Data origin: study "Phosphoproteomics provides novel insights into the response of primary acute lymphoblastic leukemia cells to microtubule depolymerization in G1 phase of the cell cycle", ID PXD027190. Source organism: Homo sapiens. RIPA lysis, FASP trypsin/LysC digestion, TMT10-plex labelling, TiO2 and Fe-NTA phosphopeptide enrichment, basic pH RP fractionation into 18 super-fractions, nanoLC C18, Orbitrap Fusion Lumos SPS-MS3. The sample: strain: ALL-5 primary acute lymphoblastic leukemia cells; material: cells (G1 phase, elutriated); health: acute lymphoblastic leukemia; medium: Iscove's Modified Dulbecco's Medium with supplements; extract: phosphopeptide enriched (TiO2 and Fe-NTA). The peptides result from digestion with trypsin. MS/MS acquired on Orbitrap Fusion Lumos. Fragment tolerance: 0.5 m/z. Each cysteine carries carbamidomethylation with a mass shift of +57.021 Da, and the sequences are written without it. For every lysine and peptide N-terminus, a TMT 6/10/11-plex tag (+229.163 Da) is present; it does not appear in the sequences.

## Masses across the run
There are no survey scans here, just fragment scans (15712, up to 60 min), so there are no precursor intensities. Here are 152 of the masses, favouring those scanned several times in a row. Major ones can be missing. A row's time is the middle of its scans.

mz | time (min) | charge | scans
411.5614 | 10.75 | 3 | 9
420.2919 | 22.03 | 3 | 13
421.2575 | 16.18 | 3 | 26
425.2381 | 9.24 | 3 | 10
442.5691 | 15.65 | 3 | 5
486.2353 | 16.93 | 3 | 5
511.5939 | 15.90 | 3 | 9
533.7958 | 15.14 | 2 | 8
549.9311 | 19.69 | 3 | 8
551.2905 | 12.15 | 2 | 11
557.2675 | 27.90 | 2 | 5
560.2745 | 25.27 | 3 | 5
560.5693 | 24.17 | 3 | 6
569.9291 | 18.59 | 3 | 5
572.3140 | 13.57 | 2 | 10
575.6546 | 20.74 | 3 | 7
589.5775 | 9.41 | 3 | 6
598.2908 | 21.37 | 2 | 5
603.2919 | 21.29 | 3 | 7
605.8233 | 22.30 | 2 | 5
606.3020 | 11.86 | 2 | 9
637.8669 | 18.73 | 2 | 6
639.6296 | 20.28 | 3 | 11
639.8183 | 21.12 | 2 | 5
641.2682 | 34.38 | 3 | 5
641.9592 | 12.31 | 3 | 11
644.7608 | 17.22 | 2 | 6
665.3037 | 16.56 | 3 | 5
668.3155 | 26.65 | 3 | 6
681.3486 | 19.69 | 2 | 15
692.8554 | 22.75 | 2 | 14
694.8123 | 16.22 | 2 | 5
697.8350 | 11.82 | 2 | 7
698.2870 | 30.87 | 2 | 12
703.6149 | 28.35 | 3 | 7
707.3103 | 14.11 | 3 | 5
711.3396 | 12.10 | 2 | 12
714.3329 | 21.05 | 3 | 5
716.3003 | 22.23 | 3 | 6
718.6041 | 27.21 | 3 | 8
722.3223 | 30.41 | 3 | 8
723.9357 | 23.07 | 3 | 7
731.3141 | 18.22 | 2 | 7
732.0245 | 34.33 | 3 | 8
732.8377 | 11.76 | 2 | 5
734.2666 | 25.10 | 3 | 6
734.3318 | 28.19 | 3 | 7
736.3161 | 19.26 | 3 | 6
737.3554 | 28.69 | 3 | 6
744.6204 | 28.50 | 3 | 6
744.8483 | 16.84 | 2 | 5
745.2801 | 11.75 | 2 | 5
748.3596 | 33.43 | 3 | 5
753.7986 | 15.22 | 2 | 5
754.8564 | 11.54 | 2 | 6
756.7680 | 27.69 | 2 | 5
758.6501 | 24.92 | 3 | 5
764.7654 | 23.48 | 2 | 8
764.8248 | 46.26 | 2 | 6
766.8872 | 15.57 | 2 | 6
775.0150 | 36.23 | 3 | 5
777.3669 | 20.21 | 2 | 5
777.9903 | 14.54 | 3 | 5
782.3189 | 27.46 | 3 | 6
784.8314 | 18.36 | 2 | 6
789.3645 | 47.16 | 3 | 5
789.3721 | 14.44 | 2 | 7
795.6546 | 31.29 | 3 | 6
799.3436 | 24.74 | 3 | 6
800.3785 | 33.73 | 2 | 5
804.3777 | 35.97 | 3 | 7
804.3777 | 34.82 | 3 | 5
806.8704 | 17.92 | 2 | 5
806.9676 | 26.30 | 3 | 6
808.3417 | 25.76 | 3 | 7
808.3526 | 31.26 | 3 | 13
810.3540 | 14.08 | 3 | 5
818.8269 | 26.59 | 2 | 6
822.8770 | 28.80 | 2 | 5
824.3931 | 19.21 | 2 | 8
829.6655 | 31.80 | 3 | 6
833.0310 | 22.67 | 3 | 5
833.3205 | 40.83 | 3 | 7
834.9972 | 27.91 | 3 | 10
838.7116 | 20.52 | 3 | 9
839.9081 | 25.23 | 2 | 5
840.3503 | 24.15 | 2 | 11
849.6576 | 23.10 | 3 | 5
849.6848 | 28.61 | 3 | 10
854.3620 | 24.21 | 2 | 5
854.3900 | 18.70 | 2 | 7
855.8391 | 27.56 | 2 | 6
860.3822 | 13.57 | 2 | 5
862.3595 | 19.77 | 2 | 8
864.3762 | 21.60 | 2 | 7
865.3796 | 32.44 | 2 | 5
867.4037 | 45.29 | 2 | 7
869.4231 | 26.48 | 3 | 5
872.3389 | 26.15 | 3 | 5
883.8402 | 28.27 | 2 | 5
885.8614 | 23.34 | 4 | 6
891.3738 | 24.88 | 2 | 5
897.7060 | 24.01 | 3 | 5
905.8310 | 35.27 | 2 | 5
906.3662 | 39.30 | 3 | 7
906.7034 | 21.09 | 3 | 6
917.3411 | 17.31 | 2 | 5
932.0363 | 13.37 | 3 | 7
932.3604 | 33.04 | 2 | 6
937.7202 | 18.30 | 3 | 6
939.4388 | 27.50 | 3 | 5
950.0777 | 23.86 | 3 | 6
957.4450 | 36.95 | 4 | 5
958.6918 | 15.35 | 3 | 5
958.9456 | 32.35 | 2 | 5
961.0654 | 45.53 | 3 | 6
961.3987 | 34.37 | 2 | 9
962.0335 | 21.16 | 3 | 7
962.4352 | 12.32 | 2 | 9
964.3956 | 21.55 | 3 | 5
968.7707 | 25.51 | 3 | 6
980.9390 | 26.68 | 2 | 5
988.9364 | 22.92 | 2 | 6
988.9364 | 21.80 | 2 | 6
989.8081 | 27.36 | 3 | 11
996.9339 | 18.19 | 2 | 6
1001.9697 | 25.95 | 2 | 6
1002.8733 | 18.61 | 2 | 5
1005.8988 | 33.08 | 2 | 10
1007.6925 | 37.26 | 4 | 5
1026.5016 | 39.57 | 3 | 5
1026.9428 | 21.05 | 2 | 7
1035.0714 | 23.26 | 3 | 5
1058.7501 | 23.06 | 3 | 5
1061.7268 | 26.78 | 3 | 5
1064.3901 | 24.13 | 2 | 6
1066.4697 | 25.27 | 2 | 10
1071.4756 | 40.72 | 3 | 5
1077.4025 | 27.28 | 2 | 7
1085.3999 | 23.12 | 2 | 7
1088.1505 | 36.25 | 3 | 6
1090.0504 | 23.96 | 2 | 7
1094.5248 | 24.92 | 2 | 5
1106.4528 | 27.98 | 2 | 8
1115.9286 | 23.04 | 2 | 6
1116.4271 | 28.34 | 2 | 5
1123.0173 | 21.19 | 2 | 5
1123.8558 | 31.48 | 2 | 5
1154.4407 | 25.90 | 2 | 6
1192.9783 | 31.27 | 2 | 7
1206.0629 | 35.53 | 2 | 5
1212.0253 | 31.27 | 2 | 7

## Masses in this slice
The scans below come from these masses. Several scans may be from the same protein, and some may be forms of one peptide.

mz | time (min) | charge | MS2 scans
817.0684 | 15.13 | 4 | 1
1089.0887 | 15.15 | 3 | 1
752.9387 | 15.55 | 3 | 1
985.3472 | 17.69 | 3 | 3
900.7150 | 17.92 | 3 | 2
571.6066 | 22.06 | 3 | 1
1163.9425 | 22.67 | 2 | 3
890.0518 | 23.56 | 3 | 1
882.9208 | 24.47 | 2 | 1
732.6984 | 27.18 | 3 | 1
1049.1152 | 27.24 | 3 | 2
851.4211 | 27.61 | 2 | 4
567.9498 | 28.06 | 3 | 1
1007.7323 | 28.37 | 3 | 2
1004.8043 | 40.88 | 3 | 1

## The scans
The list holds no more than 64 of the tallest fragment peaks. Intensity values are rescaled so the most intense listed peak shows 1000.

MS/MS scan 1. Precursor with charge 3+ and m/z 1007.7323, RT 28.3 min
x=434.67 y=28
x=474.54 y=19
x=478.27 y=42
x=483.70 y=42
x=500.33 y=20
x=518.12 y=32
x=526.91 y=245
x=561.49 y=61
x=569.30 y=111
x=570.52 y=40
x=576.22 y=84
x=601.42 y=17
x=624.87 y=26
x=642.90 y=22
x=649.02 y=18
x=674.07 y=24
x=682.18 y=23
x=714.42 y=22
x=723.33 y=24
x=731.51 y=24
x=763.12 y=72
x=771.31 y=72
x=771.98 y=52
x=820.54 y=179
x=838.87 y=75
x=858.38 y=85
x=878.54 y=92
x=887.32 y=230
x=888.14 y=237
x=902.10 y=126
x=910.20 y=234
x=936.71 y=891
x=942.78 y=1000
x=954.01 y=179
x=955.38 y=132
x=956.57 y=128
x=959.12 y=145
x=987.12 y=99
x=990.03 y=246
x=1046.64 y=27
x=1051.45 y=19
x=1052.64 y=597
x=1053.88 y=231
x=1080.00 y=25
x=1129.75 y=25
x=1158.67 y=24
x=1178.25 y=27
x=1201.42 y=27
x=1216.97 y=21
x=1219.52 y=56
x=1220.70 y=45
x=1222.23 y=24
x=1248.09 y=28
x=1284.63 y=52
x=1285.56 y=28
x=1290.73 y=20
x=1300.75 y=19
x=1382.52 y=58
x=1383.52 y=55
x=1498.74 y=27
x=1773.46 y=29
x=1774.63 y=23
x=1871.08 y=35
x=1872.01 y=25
Proposed sequence: NRS[Phospho]PSDS[Phospho]DM[Oxidation]EDYS[Phospho]PPPSLSEVAR (more likely than not, 65%); alternatively NRS[Phospho]PS[Phospho]DSDM[Oxidation]EDYS[Phospho]PPPSLSEVAR (less likely, 20%); alternatively NRSPS[Phospho]DS[Phospho]DM[Oxidation]EDYS[Phospho]PPPSLSEVAR (less likely, 10%)
Peak annotations, taking the likeliest candidate:
| m/z | ion |
|---|---|
| 858.38 | y8 |
| 955.38 | y9 |
| 478.27 | y9++ |
| 1052.64 | y10 |
| 526.91 | y10++ |
| 1219.52 | y11 |
| 1382.52 | y12 |
| 887.32 | y15++ |
| 500.33 | b2 |
| 483.70 | b6++ |
| 624.87 | b8++ |
| 820.54 | b11++ |
| 902.10 | b12++ |
| 1284.63 | y12-H3PO4 |
| 642.90 | y12-H3PO4++ |
| 878.54 | y15-H2O++ |
| 1290.73 | y22-H3PO4++ |
| 569.30 | b3-H3PO4 |
| 434.67 | b6-H3PO4++ |
| 518.12 | b7-H3PO4++ |
| 576.22 | b8-H3PO4++ |
| 771.31 | b11-H3PO4++ |
| 936.71 | b13-H3PO4++ |
| 1220.70 | y11 isotope |
| 1285.56 | y12-H3PO4 isotope |
| 1383.52 | y12 isotope |

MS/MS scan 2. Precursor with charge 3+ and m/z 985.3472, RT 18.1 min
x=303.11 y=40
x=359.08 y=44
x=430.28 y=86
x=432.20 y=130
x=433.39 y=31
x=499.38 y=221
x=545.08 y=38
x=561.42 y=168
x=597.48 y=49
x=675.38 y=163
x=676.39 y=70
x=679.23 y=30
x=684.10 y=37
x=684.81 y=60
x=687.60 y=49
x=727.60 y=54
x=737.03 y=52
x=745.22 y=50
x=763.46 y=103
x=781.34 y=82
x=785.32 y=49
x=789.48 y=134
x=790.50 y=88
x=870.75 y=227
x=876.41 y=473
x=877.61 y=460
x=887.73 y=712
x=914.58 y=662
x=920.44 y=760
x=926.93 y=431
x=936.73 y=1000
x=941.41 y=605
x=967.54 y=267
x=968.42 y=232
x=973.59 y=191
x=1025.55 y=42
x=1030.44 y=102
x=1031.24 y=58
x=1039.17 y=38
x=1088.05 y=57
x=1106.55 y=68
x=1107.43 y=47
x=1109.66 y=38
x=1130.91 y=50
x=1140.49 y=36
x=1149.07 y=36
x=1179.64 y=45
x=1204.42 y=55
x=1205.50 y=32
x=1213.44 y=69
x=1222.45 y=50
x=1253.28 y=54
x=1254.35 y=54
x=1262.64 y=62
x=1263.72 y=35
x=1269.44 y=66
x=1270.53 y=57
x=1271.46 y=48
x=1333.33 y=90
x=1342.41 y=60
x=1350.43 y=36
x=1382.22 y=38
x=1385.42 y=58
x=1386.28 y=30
Proposed sequence: none found

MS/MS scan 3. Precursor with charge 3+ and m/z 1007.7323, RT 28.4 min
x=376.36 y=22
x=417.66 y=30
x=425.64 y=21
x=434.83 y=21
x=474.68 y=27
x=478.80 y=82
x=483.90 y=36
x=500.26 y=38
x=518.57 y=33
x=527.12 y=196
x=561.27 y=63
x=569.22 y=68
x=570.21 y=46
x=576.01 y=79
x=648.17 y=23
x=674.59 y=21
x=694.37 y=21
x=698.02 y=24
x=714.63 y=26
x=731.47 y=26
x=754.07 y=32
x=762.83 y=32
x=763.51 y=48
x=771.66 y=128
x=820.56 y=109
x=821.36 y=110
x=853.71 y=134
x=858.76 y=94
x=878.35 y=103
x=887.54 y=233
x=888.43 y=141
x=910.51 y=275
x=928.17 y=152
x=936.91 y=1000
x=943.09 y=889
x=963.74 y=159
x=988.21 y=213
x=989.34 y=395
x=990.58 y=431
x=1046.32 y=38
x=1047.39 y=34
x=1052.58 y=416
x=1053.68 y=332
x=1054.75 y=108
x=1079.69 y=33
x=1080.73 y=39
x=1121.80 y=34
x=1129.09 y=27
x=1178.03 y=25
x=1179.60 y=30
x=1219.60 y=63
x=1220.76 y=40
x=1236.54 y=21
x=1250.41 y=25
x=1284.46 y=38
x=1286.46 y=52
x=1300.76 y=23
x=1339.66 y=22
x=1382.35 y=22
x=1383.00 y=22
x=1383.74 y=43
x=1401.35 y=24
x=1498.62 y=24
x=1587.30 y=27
Proposed sequence: NRS[Phospho]PSDS[Phospho]DM[Oxidation]EDYS[Phospho]PPPSLSEVAR (about even, 50%); alternatively NRS[Phospho]PS[Phospho]DSDM[Oxidation]EDYS[Phospho]PPPSLSEVAR (less likely, 35%); alternatively NRSPS[Phospho]DS[Phospho]DM[Oxidation]EDYS[Phospho]PPPSLSEVAR (less likely, 10%)
Peak annotations, taking the likeliest candidate:
| m/z | ion |
|---|---|
| 674.59 | y6 |
| 858.76 | y8 |
| 1052.58 | y10 |
| 527.12 | y10++ |
| 1219.60 | y11 |
| 887.54 | y15++ |
| 1178.03 | y20++ |
| 500.26 | b2 |
| 483.90 | b6++ |
| 762.83 | b10++ |
| 820.56 | b11++ |
| 878.35 | y15-H2O++ |
| 1080.73 | y19-H3PO4++ |
| 1129.09 | y20-H3PO4++ |
| 569.22 | b3-H3PO4 |
| 434.83 | b6-H3PO4++ |
| 518.57 | b7-H3PO4++ |
| 576.01 | b8-H3PO4++ |
| 771.66 | b11-H3PO4++ |
| 1053.68 | y10 isotope |
| 1220.76 | y11 isotope |

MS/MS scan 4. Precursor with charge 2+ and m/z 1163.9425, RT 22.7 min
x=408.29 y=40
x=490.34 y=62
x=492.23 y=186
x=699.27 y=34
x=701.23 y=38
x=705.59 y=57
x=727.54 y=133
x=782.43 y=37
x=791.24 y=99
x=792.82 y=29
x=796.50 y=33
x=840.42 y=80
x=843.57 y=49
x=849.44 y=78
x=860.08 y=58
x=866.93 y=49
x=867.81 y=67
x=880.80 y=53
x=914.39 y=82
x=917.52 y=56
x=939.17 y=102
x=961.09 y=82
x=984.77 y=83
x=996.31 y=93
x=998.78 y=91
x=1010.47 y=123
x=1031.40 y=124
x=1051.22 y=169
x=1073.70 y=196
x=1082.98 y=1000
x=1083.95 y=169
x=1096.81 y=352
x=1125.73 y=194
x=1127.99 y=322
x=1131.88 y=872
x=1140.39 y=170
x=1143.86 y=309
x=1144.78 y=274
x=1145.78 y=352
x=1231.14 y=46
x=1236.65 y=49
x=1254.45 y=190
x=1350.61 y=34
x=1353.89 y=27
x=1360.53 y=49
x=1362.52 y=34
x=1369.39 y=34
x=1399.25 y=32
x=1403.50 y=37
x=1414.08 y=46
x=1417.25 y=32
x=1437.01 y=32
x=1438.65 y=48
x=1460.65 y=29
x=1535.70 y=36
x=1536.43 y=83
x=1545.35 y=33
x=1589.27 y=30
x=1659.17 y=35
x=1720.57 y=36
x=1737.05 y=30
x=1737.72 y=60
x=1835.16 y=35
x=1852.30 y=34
Proposed sequence: M[Oxidation]LGEDS[Phospho]DEEEEMDTSER (almost certain, 99%)
Peak annotations:
| m/z | ion |
|---|---|
| 492.23 | y4 |
| 996.31 | y8 |
| 1254.45 | y10 |
| 1369.39 | y11 |
| 1536.43 | y12 |
| 490.34 | b2 |
| 791.24 | b5 |
| 1460.65 | b10 |
| 1720.57 | b12 |
| 849.44 | y7-H2O |
| 1438.65 | y12-H3PO4 |
| 1362.52 | b10-H3PO4 |
| 1737.72 | b13-H3PO4 |

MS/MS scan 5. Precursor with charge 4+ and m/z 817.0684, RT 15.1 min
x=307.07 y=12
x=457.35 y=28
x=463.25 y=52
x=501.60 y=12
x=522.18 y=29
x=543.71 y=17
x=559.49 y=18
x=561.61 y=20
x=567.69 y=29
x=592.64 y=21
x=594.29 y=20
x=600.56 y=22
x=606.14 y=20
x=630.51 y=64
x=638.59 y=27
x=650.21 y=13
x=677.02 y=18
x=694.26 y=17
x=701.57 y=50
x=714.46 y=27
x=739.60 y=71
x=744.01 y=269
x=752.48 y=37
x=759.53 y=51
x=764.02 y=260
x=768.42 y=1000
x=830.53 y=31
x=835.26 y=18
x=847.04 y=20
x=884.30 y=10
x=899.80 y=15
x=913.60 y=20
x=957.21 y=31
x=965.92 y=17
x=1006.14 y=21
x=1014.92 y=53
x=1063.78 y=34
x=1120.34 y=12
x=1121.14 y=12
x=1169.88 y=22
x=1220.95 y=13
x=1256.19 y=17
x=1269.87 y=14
Proposed sequence: NNTAAET[Phospho]EDDES[Phospho]DGEDRGGGTSGS[Phospho]LRR (about even, 40%); alternatively NNTAAET[Phospho]EDDES[Phospho]DGEDRGGGTS[Phospho]GSLRR (less likely, 30%); alternatively NNTAAET[Phospho]EDDES[Phospho]DGEDRGGGT[Phospho]SGSLRR (less likely, 15%); alternatively NNTAAET[Phospho]EDDESDGEDRGGGTS[Phospho]GS[Phospho]LRR (less likely, 5%)
Peak annotations, taking the likeliest candidate:
| m/z | ion |
|---|---|
| 592.64 | y11++ |
| 714.46 | y13++ |
| 1006.14 | y18++ |
| 1063.78 | y19++ |
| 630.51 | b4 |
| 701.57 | b5 |
| 830.53 | b6 |
| 957.21 | y18-H3PO4++ |
| 638.59 | y18-H3PO4+++ |
| 1169.88 | y21-H3PO4++ |

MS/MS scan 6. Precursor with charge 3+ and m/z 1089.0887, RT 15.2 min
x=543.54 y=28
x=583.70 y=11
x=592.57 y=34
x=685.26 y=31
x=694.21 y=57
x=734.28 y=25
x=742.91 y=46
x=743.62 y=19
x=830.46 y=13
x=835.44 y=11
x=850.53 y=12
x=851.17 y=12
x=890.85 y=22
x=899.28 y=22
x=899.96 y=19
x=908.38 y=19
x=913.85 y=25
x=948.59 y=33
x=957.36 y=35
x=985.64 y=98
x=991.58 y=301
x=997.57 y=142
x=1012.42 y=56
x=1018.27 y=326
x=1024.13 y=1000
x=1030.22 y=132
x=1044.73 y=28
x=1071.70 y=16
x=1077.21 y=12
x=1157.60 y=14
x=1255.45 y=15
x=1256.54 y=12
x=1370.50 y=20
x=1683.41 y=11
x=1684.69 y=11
Proposed sequence: NNTAAET[Phospho]EDDES[Phospho]DGEDRGGGTSGS[Phospho]LRR (less likely, 20%); alternatively NNTAAET[Phospho]EDDES[Phospho]DGEDRGGGTS[Phospho]GSLRR (less likely, 15%); alternatively NNTAAET[Phospho]EDDES[Phospho]DGEDRGGGT[Phospho]SGSLRR (less likely, 10%)
Peak annotations, taking the likeliest candidate:
| m/z | ion |
|---|---|
| 592.57 | y11++ |
| 742.91 | y14++ |
| 948.59 | y17++ |
| 1255.45 | b9 |
| 1370.50 | b10 |
| 543.54 | y11-H3PO4++ |
| 694.21 | y14-H3PO4++ |
| 899.28 | y17-H3PO4++ |
| 957.36 | y18-H3PO4++ |
| 1157.60 | b9-H3PO4 |
| 1256.54 | b9 isotope |

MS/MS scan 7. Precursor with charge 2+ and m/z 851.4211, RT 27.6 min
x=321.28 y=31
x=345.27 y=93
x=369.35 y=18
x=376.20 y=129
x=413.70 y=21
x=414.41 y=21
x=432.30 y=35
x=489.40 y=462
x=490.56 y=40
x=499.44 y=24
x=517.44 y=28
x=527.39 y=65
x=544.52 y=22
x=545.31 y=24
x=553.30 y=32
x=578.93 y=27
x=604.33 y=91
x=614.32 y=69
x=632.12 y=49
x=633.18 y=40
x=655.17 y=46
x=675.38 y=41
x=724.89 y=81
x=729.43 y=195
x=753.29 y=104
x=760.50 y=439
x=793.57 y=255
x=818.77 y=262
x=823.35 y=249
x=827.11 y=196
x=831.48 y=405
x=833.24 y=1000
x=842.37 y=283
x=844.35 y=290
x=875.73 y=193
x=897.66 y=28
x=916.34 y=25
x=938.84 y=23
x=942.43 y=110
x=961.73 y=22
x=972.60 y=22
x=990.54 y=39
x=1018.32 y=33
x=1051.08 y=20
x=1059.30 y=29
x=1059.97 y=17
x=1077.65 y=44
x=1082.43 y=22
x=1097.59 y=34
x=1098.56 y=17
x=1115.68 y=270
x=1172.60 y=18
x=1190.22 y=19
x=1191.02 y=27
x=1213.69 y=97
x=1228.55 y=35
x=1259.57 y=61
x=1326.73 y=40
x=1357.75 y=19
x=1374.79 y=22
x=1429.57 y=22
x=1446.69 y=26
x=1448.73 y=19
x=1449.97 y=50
Proposed sequence: DSLS[Phospho]DDGVDLK (highly likely, 90%); alternatively DS[Phospho]LSDDGVDLK (less likely, 10%)
Peak annotations, taking the likeliest candidate:
| m/z | ion |
|---|---|
| 376.20 | y1 |
| 489.40 | y2 |
| 604.33 | y3 |
| 760.50 | y5 |
| 875.73 | y6 |
| 990.54 | y7 |
| 345.27 | b1 |
| 432.30 | b2 |
| 545.31 | b3 |
| 827.11 | b5 |
| 942.43 | b6 |
| 1213.69 | b9 |
| 1326.73 | b10 |
| 972.60 | y7-H2O |
| 1172.60 | y9-H3PO4 |
| 1259.57 | y10-H3PO4 |
| 527.39 | b3-H2O |
| 614.32 | b4-H3PO4 |
| 729.43 | b5-H3PO4 |
| 844.35 | b6-H3PO4 |
| 1115.68 | b9-H3PO4 |
| 1228.55 | b10-H3PO4 |
| 517.44 | a3 |
| 842.37 | prec-H2O++ |
| 490.56 | y2 isotope |

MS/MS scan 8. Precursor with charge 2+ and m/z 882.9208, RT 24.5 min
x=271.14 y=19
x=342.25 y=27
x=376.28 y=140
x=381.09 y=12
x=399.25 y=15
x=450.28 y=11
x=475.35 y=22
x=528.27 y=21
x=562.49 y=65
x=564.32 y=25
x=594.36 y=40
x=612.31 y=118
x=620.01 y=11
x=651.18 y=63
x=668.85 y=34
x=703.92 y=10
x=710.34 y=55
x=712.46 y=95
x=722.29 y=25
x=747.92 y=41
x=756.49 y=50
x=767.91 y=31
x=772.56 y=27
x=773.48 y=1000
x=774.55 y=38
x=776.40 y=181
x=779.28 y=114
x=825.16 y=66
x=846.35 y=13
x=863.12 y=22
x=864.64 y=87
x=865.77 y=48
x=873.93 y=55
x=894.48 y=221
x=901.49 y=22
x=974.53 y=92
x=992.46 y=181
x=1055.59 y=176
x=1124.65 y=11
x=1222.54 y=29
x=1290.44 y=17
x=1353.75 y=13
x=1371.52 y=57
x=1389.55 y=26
Proposed sequence: not identified

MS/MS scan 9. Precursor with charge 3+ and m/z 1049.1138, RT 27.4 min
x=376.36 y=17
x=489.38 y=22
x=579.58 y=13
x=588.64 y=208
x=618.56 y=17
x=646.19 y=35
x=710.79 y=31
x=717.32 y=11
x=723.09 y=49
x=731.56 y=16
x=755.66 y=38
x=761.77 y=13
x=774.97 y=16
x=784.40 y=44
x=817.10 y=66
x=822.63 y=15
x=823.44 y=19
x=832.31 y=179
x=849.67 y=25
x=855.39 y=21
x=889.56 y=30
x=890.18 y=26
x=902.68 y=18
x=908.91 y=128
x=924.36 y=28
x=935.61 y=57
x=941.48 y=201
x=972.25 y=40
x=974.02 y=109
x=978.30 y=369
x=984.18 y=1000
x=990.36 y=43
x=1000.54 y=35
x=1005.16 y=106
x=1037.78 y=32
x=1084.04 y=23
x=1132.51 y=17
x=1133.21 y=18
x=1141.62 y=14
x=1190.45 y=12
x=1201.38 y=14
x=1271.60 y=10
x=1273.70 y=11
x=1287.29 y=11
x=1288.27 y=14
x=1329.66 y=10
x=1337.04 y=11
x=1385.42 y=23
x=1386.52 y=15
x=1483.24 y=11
Proposed sequence: not identified

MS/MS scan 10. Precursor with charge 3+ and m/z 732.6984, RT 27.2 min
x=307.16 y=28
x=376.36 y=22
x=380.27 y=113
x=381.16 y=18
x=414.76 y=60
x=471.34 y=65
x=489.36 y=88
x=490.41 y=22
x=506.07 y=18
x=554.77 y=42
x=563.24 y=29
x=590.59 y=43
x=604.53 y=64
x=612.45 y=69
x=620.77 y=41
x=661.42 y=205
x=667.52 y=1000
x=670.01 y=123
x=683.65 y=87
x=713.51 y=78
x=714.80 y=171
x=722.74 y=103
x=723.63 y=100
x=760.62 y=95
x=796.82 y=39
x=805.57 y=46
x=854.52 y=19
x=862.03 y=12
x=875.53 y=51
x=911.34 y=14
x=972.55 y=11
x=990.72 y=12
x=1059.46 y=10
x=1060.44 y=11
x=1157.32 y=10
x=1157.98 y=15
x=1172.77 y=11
Against scan 7, the neutral mass is about 494.25 Da heavier. Shared peaks include scan 7's y1, y2, y3, y5 and y6.
Proposed sequence: GKDS[Phospho]LS[Phospho]DDGVDLK (almost certain, 99%)
Peak annotations:
| m/z | ion |
|---|---|
| 376.36 | y1 |
| 489.36 | y2 |
| 604.53 | y3 |
| 760.62 | y5 |
| 875.53 | y6 |
| 380.27 | b3++ |
| 661.42 | b7++ |
| 796.82 | b10++ |
| 1172.77 | y9-H3PO4 |
| 414.76 | b4-H3PO4++ |
| 554.77 | b6-H3PO4++ |
| 612.45 | b7-H3PO4++ |
| 670.01 | b8-H3PO4++ |
| 805.57 | b11-H3PO4++ |
| 490.41 | y2 isotope |

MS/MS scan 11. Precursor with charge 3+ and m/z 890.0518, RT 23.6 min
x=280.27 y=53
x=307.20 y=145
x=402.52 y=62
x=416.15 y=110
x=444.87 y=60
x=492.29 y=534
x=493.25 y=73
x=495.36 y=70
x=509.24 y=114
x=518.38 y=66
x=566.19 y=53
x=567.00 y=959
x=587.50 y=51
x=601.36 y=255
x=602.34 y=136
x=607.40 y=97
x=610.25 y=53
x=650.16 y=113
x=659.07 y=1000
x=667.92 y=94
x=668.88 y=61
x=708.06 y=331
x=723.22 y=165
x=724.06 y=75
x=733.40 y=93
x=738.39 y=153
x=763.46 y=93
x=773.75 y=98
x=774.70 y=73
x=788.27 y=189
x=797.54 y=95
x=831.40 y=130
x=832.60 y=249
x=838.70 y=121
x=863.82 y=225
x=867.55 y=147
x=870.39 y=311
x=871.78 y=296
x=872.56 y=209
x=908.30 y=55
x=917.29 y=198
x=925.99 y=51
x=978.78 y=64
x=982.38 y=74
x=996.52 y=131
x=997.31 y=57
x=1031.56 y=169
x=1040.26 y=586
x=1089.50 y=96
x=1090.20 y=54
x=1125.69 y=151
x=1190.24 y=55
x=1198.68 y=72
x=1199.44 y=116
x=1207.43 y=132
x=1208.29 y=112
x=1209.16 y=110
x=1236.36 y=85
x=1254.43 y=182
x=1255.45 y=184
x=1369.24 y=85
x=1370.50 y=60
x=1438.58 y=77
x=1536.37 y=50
Relative to scan 4, the neutral mass is about 341.26 Da heavier. Recurring here: scan 4's y4, y8 and y10. Shifted by that mass: that scan's b2 to 831.40 (b3 here).
Proposed sequence: KMLGEDS[Phospho]DEEEEMDTSER (almost certain, 99%)
Peak annotations:
| m/z | ion |
|---|---|
| 492.29 | y4 |
| 607.40 | y5 |
| 738.39 | y6 |
| 867.55 | y7 |
| 996.52 | y8 |
| 1125.69 | y9 |
| 1254.43 | y10 |
| 587.50 | b1 |
| 831.40 | b3 |
| 444.87 | b4++ |
| 509.24 | b5++ |
| 567.00 | b6++ |
| 708.06 | b8++ |
| 1031.56 | b13++ |
| 1438.58 | y12-H3PO4 |
| 870.39 | y15-H3PO4++ |
| 601.36 | b7-H3PO4++ |
| 659.07 | b8-H3PO4++ |
| 763.46 | b9-H2O++ |
| 788.27 | b10-H3PO4++ |
| 917.29 | b12-H3PO4++ |
| 982.38 | b13-H3PO4++ |
| 1040.26 | b14-H3PO4++ |
| 1198.68 | b17-H3PO4++ |
| 493.25 | y4 isotope |

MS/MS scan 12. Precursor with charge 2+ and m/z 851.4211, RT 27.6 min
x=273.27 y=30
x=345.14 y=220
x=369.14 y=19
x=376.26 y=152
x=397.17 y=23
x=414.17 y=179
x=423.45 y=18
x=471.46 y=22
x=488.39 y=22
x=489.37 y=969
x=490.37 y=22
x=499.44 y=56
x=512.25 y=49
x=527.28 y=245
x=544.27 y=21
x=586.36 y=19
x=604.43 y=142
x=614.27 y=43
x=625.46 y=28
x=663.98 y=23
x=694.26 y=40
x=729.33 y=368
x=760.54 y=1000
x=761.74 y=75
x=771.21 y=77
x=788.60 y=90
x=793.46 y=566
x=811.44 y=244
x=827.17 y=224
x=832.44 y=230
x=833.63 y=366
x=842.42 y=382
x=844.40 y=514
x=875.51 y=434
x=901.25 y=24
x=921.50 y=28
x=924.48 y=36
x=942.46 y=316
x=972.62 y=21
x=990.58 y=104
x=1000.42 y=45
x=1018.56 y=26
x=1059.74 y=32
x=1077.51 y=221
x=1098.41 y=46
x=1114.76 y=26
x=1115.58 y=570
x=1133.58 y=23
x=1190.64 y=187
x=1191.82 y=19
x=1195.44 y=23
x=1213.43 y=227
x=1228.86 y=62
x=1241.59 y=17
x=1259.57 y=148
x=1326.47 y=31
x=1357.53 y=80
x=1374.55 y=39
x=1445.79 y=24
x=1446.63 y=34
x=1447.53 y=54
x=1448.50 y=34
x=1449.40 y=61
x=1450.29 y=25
The same precursor as scan 7 and at about the same time. A modification may sit on another residue here, which would move the fragments between the two sites. The peaks in common include scan 7's b9, b10, y1, y2, y3, y5, y6 and y7.
Proposed sequence: DS[Phospho]LSDDGVDLK (almost certain, 99%)
Peak annotations:
| m/z | ion |
|---|---|
| 376.26 | y1 |
| 489.37 | y2 |
| 604.43 | y3 |
| 760.54 | y5 |
| 875.51 | y6 |
| 990.58 | y7 |
| 1077.51 | y8 |
| 1190.64 | y9 |
| 1357.53 | y10 |
| 345.14 | b1 |
| 512.25 | b2 |
| 827.17 | b5 |
| 942.46 | b6 |
| 1098.41 | b8 |
| 1213.43 | b9 |
| 1326.47 | b10 |
| 586.36 | y3-H2O |
| 972.62 | y7-H2O |
| 1259.57 | y10-H3PO4 |
| 414.17 | b2-H3PO4 |
| 527.28 | b3-H3PO4 |
| 614.27 | b4-H3PO4 |
| 694.26 | b4-H2O |
| 729.33 | b5-H3PO4 |
| 844.40 | b6-H3PO4 |
| 924.48 | b6-H2O |
| 1000.42 | b8-H3PO4 |
| 1115.58 | b9-H3PO4 |
| 1195.44 | b9-H2O |
| 842.42 | prec-H2O++ |
| 490.37 | y2 isotope |
| 761.74 | y5 isotope |
| 1191.82 | y9 isotope |

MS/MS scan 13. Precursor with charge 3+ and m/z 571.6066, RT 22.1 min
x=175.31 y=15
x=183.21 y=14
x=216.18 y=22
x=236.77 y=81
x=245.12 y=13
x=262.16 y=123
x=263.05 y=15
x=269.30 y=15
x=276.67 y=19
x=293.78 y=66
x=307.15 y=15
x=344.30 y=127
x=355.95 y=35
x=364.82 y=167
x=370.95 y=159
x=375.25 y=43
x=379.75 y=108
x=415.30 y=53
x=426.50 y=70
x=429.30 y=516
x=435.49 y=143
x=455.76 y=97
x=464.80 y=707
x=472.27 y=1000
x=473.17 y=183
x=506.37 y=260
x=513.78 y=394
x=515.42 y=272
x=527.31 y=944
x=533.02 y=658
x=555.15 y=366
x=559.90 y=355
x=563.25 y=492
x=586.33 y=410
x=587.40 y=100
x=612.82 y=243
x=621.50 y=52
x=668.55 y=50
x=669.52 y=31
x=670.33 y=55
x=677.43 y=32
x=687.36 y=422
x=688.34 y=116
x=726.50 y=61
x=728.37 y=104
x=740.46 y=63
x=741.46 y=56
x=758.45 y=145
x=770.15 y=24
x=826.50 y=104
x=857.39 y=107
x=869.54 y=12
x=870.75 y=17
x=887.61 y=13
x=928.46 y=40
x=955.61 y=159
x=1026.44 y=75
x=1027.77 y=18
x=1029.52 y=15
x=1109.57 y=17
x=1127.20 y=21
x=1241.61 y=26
Proposed sequence: NLS[Phospho]SDEATNPISR (more likely than not, 75%); alternatively NLSS[Phospho]DEATNPISR (less likely, 25%)
Peak annotations, taking the likeliest candidate:
| m/z | ion |
|---|---|
| 262.16 | y2 |
| 375.25 | y3 |
| 472.27 | y4 |
| 236.77 | y4++ |
| 586.33 | y5 |
| 293.78 | y5++ |
| 687.36 | y6 |
| 758.45 | y7 |
| 379.75 | y7++ |
| 826.50 | b5 |
| 1026.44 | b7 |
| 513.78 | b7++ |
| 1241.61 | b9 |
| 726.50 | b11++ |
| 770.15 | b12++ |
| 740.46 | y7-H2O |
| 370.95 | y7-H2O++ |
| 435.49 | y8-H2O++ |
| 728.37 | b5-H3PO4 |
| 364.82 | b5-H3PO4++ |
| 857.39 | b6-H3PO4 |
| 928.46 | b7-H3PO4 |
| 464.80 | b7-H3PO4++ |
| 1029.52 | b8-H3PO4 |
| 515.42 | b8-H3PO4++ |
| 555.15 | b8-H2O++ |
| 677.43 | b11-H3PO4++ |
| 429.30 | a2 |
| 344.30 | y6++ or b1 |
| 473.17 | y4 isotope |
| 587.40 | y5 isotope |
| 688.34 | y6 isotope |

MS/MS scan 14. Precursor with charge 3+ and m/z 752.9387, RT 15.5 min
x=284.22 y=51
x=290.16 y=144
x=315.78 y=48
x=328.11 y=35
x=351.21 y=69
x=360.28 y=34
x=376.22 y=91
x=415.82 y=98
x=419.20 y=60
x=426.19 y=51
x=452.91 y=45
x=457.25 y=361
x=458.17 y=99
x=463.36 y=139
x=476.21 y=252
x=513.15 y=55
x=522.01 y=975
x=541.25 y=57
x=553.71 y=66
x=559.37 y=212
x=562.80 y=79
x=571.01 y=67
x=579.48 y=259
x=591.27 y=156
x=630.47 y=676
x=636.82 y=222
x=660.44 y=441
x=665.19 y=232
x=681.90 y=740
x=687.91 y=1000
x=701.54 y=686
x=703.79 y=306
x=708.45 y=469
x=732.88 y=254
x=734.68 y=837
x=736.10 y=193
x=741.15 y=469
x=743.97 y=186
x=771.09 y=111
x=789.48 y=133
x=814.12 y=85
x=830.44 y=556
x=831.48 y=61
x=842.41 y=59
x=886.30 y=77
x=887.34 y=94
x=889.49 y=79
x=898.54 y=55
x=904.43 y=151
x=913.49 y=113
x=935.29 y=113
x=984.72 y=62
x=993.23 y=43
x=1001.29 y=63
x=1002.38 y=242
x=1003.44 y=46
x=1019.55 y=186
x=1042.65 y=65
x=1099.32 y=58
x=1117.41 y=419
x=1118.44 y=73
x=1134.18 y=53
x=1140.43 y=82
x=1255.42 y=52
Proposed sequence: NNTAAET[Phospho]EDDES[Phospho]DGEDR (almost certain, 99%)
Peak annotations:
| m/z | ion |
|---|---|
| 290.16 | y2 |
| 419.20 | y3 |
| 476.21 | y4 |
| 591.27 | y5 |
| 887.34 | y7 |
| 1002.38 | y8 |
| 1117.41 | y9 |
| 814.12 | y13++ |
| 630.47 | b4 |
| 830.44 | b6 |
| 415.82 | b6++ |
| 1140.43 | b8 |
| 571.01 | b8++ |
| 1255.42 | b9 |
| 789.48 | y7-H3PO4 |
| 904.43 | y8-H3PO4 |
| 452.91 | y8-H3PO4++ |
| 665.19 | y11-H3PO4++ |
| 913.49 | b7-H3PO4 |
| 1042.65 | b8-H3PO4 |
| 522.01 | b8-H3PO4++ |
| 579.48 | b9-H3PO4++ |
| 636.82 | b10-H3PO4++ |
| 842.41 | b13-H3PO4++ |
| 935.29 | b15-H3PO4++ |
| 559.37 | b3 or y9++ |
| 701.54 | b11-H3PO4++ or b5 |
| 831.48 | b6 isotope |
| 1003.44 | y8 isotope |
| 1118.44 | y9 isotope |

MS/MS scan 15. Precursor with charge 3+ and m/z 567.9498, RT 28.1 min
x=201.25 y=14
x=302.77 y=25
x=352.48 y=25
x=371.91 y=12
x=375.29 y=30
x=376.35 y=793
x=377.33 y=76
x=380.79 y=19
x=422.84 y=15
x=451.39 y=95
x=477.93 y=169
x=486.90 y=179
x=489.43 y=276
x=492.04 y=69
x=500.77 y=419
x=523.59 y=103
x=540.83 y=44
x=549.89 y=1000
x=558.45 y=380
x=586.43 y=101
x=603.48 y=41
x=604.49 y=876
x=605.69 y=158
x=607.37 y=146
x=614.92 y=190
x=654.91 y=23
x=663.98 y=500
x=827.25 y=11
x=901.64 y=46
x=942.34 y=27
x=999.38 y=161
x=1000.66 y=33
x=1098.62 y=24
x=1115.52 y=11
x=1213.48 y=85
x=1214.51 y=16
Same neutral mass as scan 7, at another charge and at about the same time. A modification may sit on another residue here, which would move the fragments between the two sites. The peaks in common include scan 7's b6, b9, y1, y2 and y3.
Proposed sequence: DS[Phospho]LSDDGVDLK (highly likely, 85%); alternatively DSLS[Phospho]DDGVDLK (less likely, 10%)
Peak annotations, taking the likeliest candidate:
| m/z | ion |
|---|---|
| 376.35 | y1 |
| 489.43 | y2 |
| 604.49 | y3 |
| 302.77 | y3++ |
| 352.48 | y4++ |
| 942.34 | b6 |
| 999.38 | b7 |
| 1098.62 | b8 |
| 549.89 | b8++ |
| 1213.48 | b9 |
| 663.98 | b10++ |
| 586.43 | y3-H2O |
| 486.90 | y7-H2O++ |
| 901.64 | b7-H3PO4 |
| 451.39 | b7-H3PO4++ |
| 1000.66 | b8-H3PO4 |
| 540.83 | b8-H2O++ |
| 1115.52 | b9-H3PO4 |
| 558.45 | b9-H3PO4++ |
| 614.92 | b10-H3PO4++ |
| 654.91 | b10-H2O++ |
| 607.37 | b9++ or b3-H2O |
| 377.33 | y1 isotope |
| 605.69 | y3 isotope |
| 1214.51 | b9 isotope |

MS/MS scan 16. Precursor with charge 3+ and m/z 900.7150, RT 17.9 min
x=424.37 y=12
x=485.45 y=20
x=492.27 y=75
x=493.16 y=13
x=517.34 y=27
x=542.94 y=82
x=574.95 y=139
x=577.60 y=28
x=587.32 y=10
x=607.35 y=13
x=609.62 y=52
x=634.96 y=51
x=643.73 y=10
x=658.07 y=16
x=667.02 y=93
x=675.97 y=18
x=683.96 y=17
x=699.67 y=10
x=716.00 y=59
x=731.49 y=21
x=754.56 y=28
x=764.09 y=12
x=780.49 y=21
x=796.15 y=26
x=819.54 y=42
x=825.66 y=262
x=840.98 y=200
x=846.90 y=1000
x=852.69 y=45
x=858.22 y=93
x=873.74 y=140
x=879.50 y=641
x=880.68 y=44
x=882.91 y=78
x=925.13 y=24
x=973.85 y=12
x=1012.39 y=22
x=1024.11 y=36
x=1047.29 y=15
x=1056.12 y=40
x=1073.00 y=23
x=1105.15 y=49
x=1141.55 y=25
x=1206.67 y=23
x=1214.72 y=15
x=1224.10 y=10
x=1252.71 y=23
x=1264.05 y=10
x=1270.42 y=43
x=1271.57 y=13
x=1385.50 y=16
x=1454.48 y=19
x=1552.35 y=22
Proposed sequence: KM[Oxidation]LGEDS[Phospho]DEEEEM[Oxidation]DTSER (almost certain, 99%)
Peak annotations:
| m/z | ion |
|---|---|
| 492.27 | y4 |
| 1012.39 | y8 |
| 1141.55 | y9 |
| 1270.42 | y10 |
| 1385.50 | y11 |
| 1552.35 | y12 |
| 517.34 | b5++ |
| 574.95 | b6++ |
| 716.00 | b8++ |
| 780.49 | b9++ |
| 1105.15 | b14++ |
| 1454.48 | y12-H3PO4 |
| 609.62 | b7-H3PO4++ |
| 667.02 | b8-H3PO4++ |
| 731.49 | b9-H3PO4++ |
| 796.15 | b10-H3PO4++ |
| 925.13 | b12-H3PO4++ |
| 1056.12 | b14-H3PO4++ |
| 819.54 | a3 |
| 825.66 | y13-H2O++ or y13-NH3++ |
| 493.16 | y4 isotope |
| 1271.57 | y10 isotope |

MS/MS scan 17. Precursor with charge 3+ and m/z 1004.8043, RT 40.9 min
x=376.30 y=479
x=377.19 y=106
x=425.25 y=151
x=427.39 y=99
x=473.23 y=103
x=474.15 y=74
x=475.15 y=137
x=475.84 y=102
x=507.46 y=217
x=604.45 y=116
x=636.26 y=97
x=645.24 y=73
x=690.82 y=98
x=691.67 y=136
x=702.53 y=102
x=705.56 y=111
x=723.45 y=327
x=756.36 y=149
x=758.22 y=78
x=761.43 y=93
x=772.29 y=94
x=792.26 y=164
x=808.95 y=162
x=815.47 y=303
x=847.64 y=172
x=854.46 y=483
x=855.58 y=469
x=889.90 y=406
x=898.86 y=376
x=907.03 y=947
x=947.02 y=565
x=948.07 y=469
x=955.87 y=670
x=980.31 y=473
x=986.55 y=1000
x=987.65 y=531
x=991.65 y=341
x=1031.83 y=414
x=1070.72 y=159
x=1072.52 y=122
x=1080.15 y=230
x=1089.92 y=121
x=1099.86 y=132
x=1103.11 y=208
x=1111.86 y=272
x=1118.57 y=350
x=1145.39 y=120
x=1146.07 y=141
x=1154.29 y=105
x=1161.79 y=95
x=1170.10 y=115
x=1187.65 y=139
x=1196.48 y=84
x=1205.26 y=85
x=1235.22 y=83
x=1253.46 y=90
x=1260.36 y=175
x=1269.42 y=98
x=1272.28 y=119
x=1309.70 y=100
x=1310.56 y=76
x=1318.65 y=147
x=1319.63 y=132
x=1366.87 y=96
Proposed sequence: ASSQVLSESPSQDS[Phospho]LDAFMSEMK (about even, 55%); alternatively ASSQVLSESPS[Phospho]QDSLDAFMSEMK (about even, 40%)
Peak annotations, taking the likeliest candidate:
| m/z | ion |
|---|---|
| 376.30 | y1 |
| 507.46 | y2 |
| 636.26 | y3 |
| 723.45 | y4 |
| 854.46 | y5 |
| 1072.52 | y7 |
| 792.26 | y11++ |
| 991.65 | y15++ |
| 1099.86 | y17++ |
| 475.15 | b3 |
| 702.53 | b5 |
| 815.47 | b6 |
| 1118.57 | b9 |
| 1080.15 | b18++ |
| 1145.39 | b19++ |
| 1253.46 | b21++ |
| 1187.65 | y8 or a10 |
| 377.19 | y1 isotope |

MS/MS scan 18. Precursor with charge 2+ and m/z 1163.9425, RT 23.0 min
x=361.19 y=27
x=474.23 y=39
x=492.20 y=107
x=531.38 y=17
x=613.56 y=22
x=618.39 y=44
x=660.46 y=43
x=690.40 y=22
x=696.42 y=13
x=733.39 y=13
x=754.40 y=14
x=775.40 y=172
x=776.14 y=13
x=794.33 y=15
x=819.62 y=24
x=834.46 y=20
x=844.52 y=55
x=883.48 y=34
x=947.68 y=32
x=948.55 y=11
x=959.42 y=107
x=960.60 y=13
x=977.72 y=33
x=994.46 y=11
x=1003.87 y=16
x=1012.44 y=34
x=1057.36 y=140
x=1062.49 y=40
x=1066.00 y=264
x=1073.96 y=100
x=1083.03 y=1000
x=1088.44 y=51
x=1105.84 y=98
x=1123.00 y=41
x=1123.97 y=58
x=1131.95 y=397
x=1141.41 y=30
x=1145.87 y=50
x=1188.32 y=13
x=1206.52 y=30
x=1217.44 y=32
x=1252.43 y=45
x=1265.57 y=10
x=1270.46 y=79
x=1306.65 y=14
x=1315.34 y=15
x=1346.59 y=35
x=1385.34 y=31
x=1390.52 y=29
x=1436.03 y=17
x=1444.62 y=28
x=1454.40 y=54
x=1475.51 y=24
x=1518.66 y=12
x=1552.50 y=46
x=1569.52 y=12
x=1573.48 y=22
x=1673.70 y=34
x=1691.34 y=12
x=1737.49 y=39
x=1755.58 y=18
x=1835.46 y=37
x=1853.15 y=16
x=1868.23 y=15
Compared with scan 16, this peptide measures about 373.25 Da lighter. The peaks in common include that scan's y4, y8, y9, y10, y11 and y12.
Proposed sequence: MLGEDS[Phospho]DEEEEM[Oxidation]DTSER (almost certain, 99%)
Peak annotations:
| m/z | ion |
|---|---|
| 492.20 | y4 |
| 883.48 | y7 |
| 1012.44 | y8 |
| 1141.41 | y9 |
| 1270.46 | y10 |
| 1385.34 | y11 |
| 1552.50 | y12 |
| 361.19 | b1 |
| 660.46 | b4 |
| 775.40 | b5 |
| 1057.36 | b7 |
| 1444.62 | b10 |
| 1573.48 | b11 |
| 1252.43 | y10-H2O |
| 1454.40 | y12-H3PO4 |
| 1569.52 | y13-H3PO4 |
| 1755.58 | y15-H3PO4 |
| 1835.46 | y15-H2O |
| 844.52 | b6-H3PO4 |
| 959.42 | b7-H3PO4 |
| 1088.44 | b8-H3PO4 |
| 1217.44 | b9-H3PO4 |
| 1346.59 | b10-H3PO4 |
| 1475.51 | b11-H3PO4 |
| 960.60 | b7-H3PO4 isotope |

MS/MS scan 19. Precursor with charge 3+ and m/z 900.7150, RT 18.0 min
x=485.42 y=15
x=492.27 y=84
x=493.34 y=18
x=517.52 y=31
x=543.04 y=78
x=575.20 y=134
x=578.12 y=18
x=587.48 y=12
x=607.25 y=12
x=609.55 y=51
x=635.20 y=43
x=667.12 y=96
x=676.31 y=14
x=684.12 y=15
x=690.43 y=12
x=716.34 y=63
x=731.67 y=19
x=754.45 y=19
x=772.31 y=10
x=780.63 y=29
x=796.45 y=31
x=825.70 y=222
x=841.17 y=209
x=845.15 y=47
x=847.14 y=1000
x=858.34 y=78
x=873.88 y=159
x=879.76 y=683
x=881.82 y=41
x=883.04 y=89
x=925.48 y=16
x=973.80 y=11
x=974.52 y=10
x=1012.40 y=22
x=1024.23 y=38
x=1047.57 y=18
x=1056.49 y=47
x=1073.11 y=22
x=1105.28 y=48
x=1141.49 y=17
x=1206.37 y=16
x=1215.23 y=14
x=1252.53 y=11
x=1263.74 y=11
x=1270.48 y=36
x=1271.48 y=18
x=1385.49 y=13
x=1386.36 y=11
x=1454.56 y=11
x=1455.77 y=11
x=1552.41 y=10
The same precursor as scan 16 and at about the same time. Shared peaks include that scan's b5++, b6++, b9++, b14++, y4, y8, y10 and y11.
Proposed sequence: KM[Oxidation]LGEDS[Phospho]DEEEEM[Oxidation]DTSER (almost certain, 99%)
Peak annotations:
| m/z | ion |
|---|---|
| 492.27 | y4 |
| 1012.40 | y8 |
| 1270.48 | y10 |
| 1385.49 | y11 |
| 517.52 | b5++ |
| 575.20 | b6++ |
| 780.63 | b9++ |
| 845.15 | b10++ |
| 1105.28 | b14++ |
| 1454.56 | y12-H3PO4 |
| 609.55 | b7-H3PO4++ |
| 667.12 | b8-H3PO4++ |
| 825.70 | y13-NH3++ or y13-H2O++ |
| 493.34 | y4 isotope |
| 1271.48 | y10 isotope |
| 1386.36 | y11 isotope |

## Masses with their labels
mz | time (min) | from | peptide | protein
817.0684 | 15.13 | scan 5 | NNTAAET[Phospho]EDDES[Phospho]DGEDRGGGTSGS[Phospho]LRR (site uncertain) | NIPBL
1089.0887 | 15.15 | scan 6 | NNTAAET[Phospho]EDDES[Phospho]DGEDRGGGTSGS[Phospho]LRR (only a guess) | NIPBL, if the peptide is right
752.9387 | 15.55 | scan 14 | NNTAAET[Phospho]EDDES[Phospho]DGEDR | NIPBL
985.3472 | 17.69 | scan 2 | unlabelled | -
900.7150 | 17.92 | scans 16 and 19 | KM[Oxidation]LGEDS[Phospho]DEEEEM[Oxidation]DTSER | SLC4A1AP
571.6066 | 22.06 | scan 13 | NLS[Phospho]SDEATNPISR (site uncertain) | NUFIP2
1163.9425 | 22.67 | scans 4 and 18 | MLGEDS[Phospho]DEEEEM[Oxidation]DTSER | SLC4A1AP
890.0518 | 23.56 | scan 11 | KMLGEDS[Phospho]DEEEEMDTSER | SLC4A1AP
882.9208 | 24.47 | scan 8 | unlabelled | -
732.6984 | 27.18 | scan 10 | GKDS[Phospho]LS[Phospho]DDGVDLK | LYN
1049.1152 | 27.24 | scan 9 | unlabelled | -
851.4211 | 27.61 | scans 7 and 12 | DS[Phospho]LSDDGVDLK | LYN
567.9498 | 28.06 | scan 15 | DS[Phospho]LSDDGVDLK (site uncertain) | LYN
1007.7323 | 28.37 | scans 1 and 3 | NRS[Phospho]PSDS[Phospho]DM[Oxidation]EDYS[Phospho]PPPSLSEVAR (site uncertain) | NIPBL
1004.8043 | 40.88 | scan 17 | ASSQVLSESPSQDS[Phospho]LDAFMSEMK (site uncertain) | SLC4A1AP

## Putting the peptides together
- Scans 1, 3, 5 and 14: 3 peptides of Nipped-B-like protein (NIPBL, Q6KC79). These scans cover residues 1148-1170 and 2661-2687 of its 2804 residues. Scan 6 may belong here too.
- Scans 4, 11, 16, 17, 18 and 19: 3 peptides of Kanadaptin (SLC4A1AP, Q9BWU0). These scans cover residues 252-269 and 468-490 of its 742 residues.
- Scans 7, 10, 12 and 15: 2 peptides of Tyrosine-protein kinase Lyn (LYN, P07948). These scans cover residues 8-20 of its 512 residues.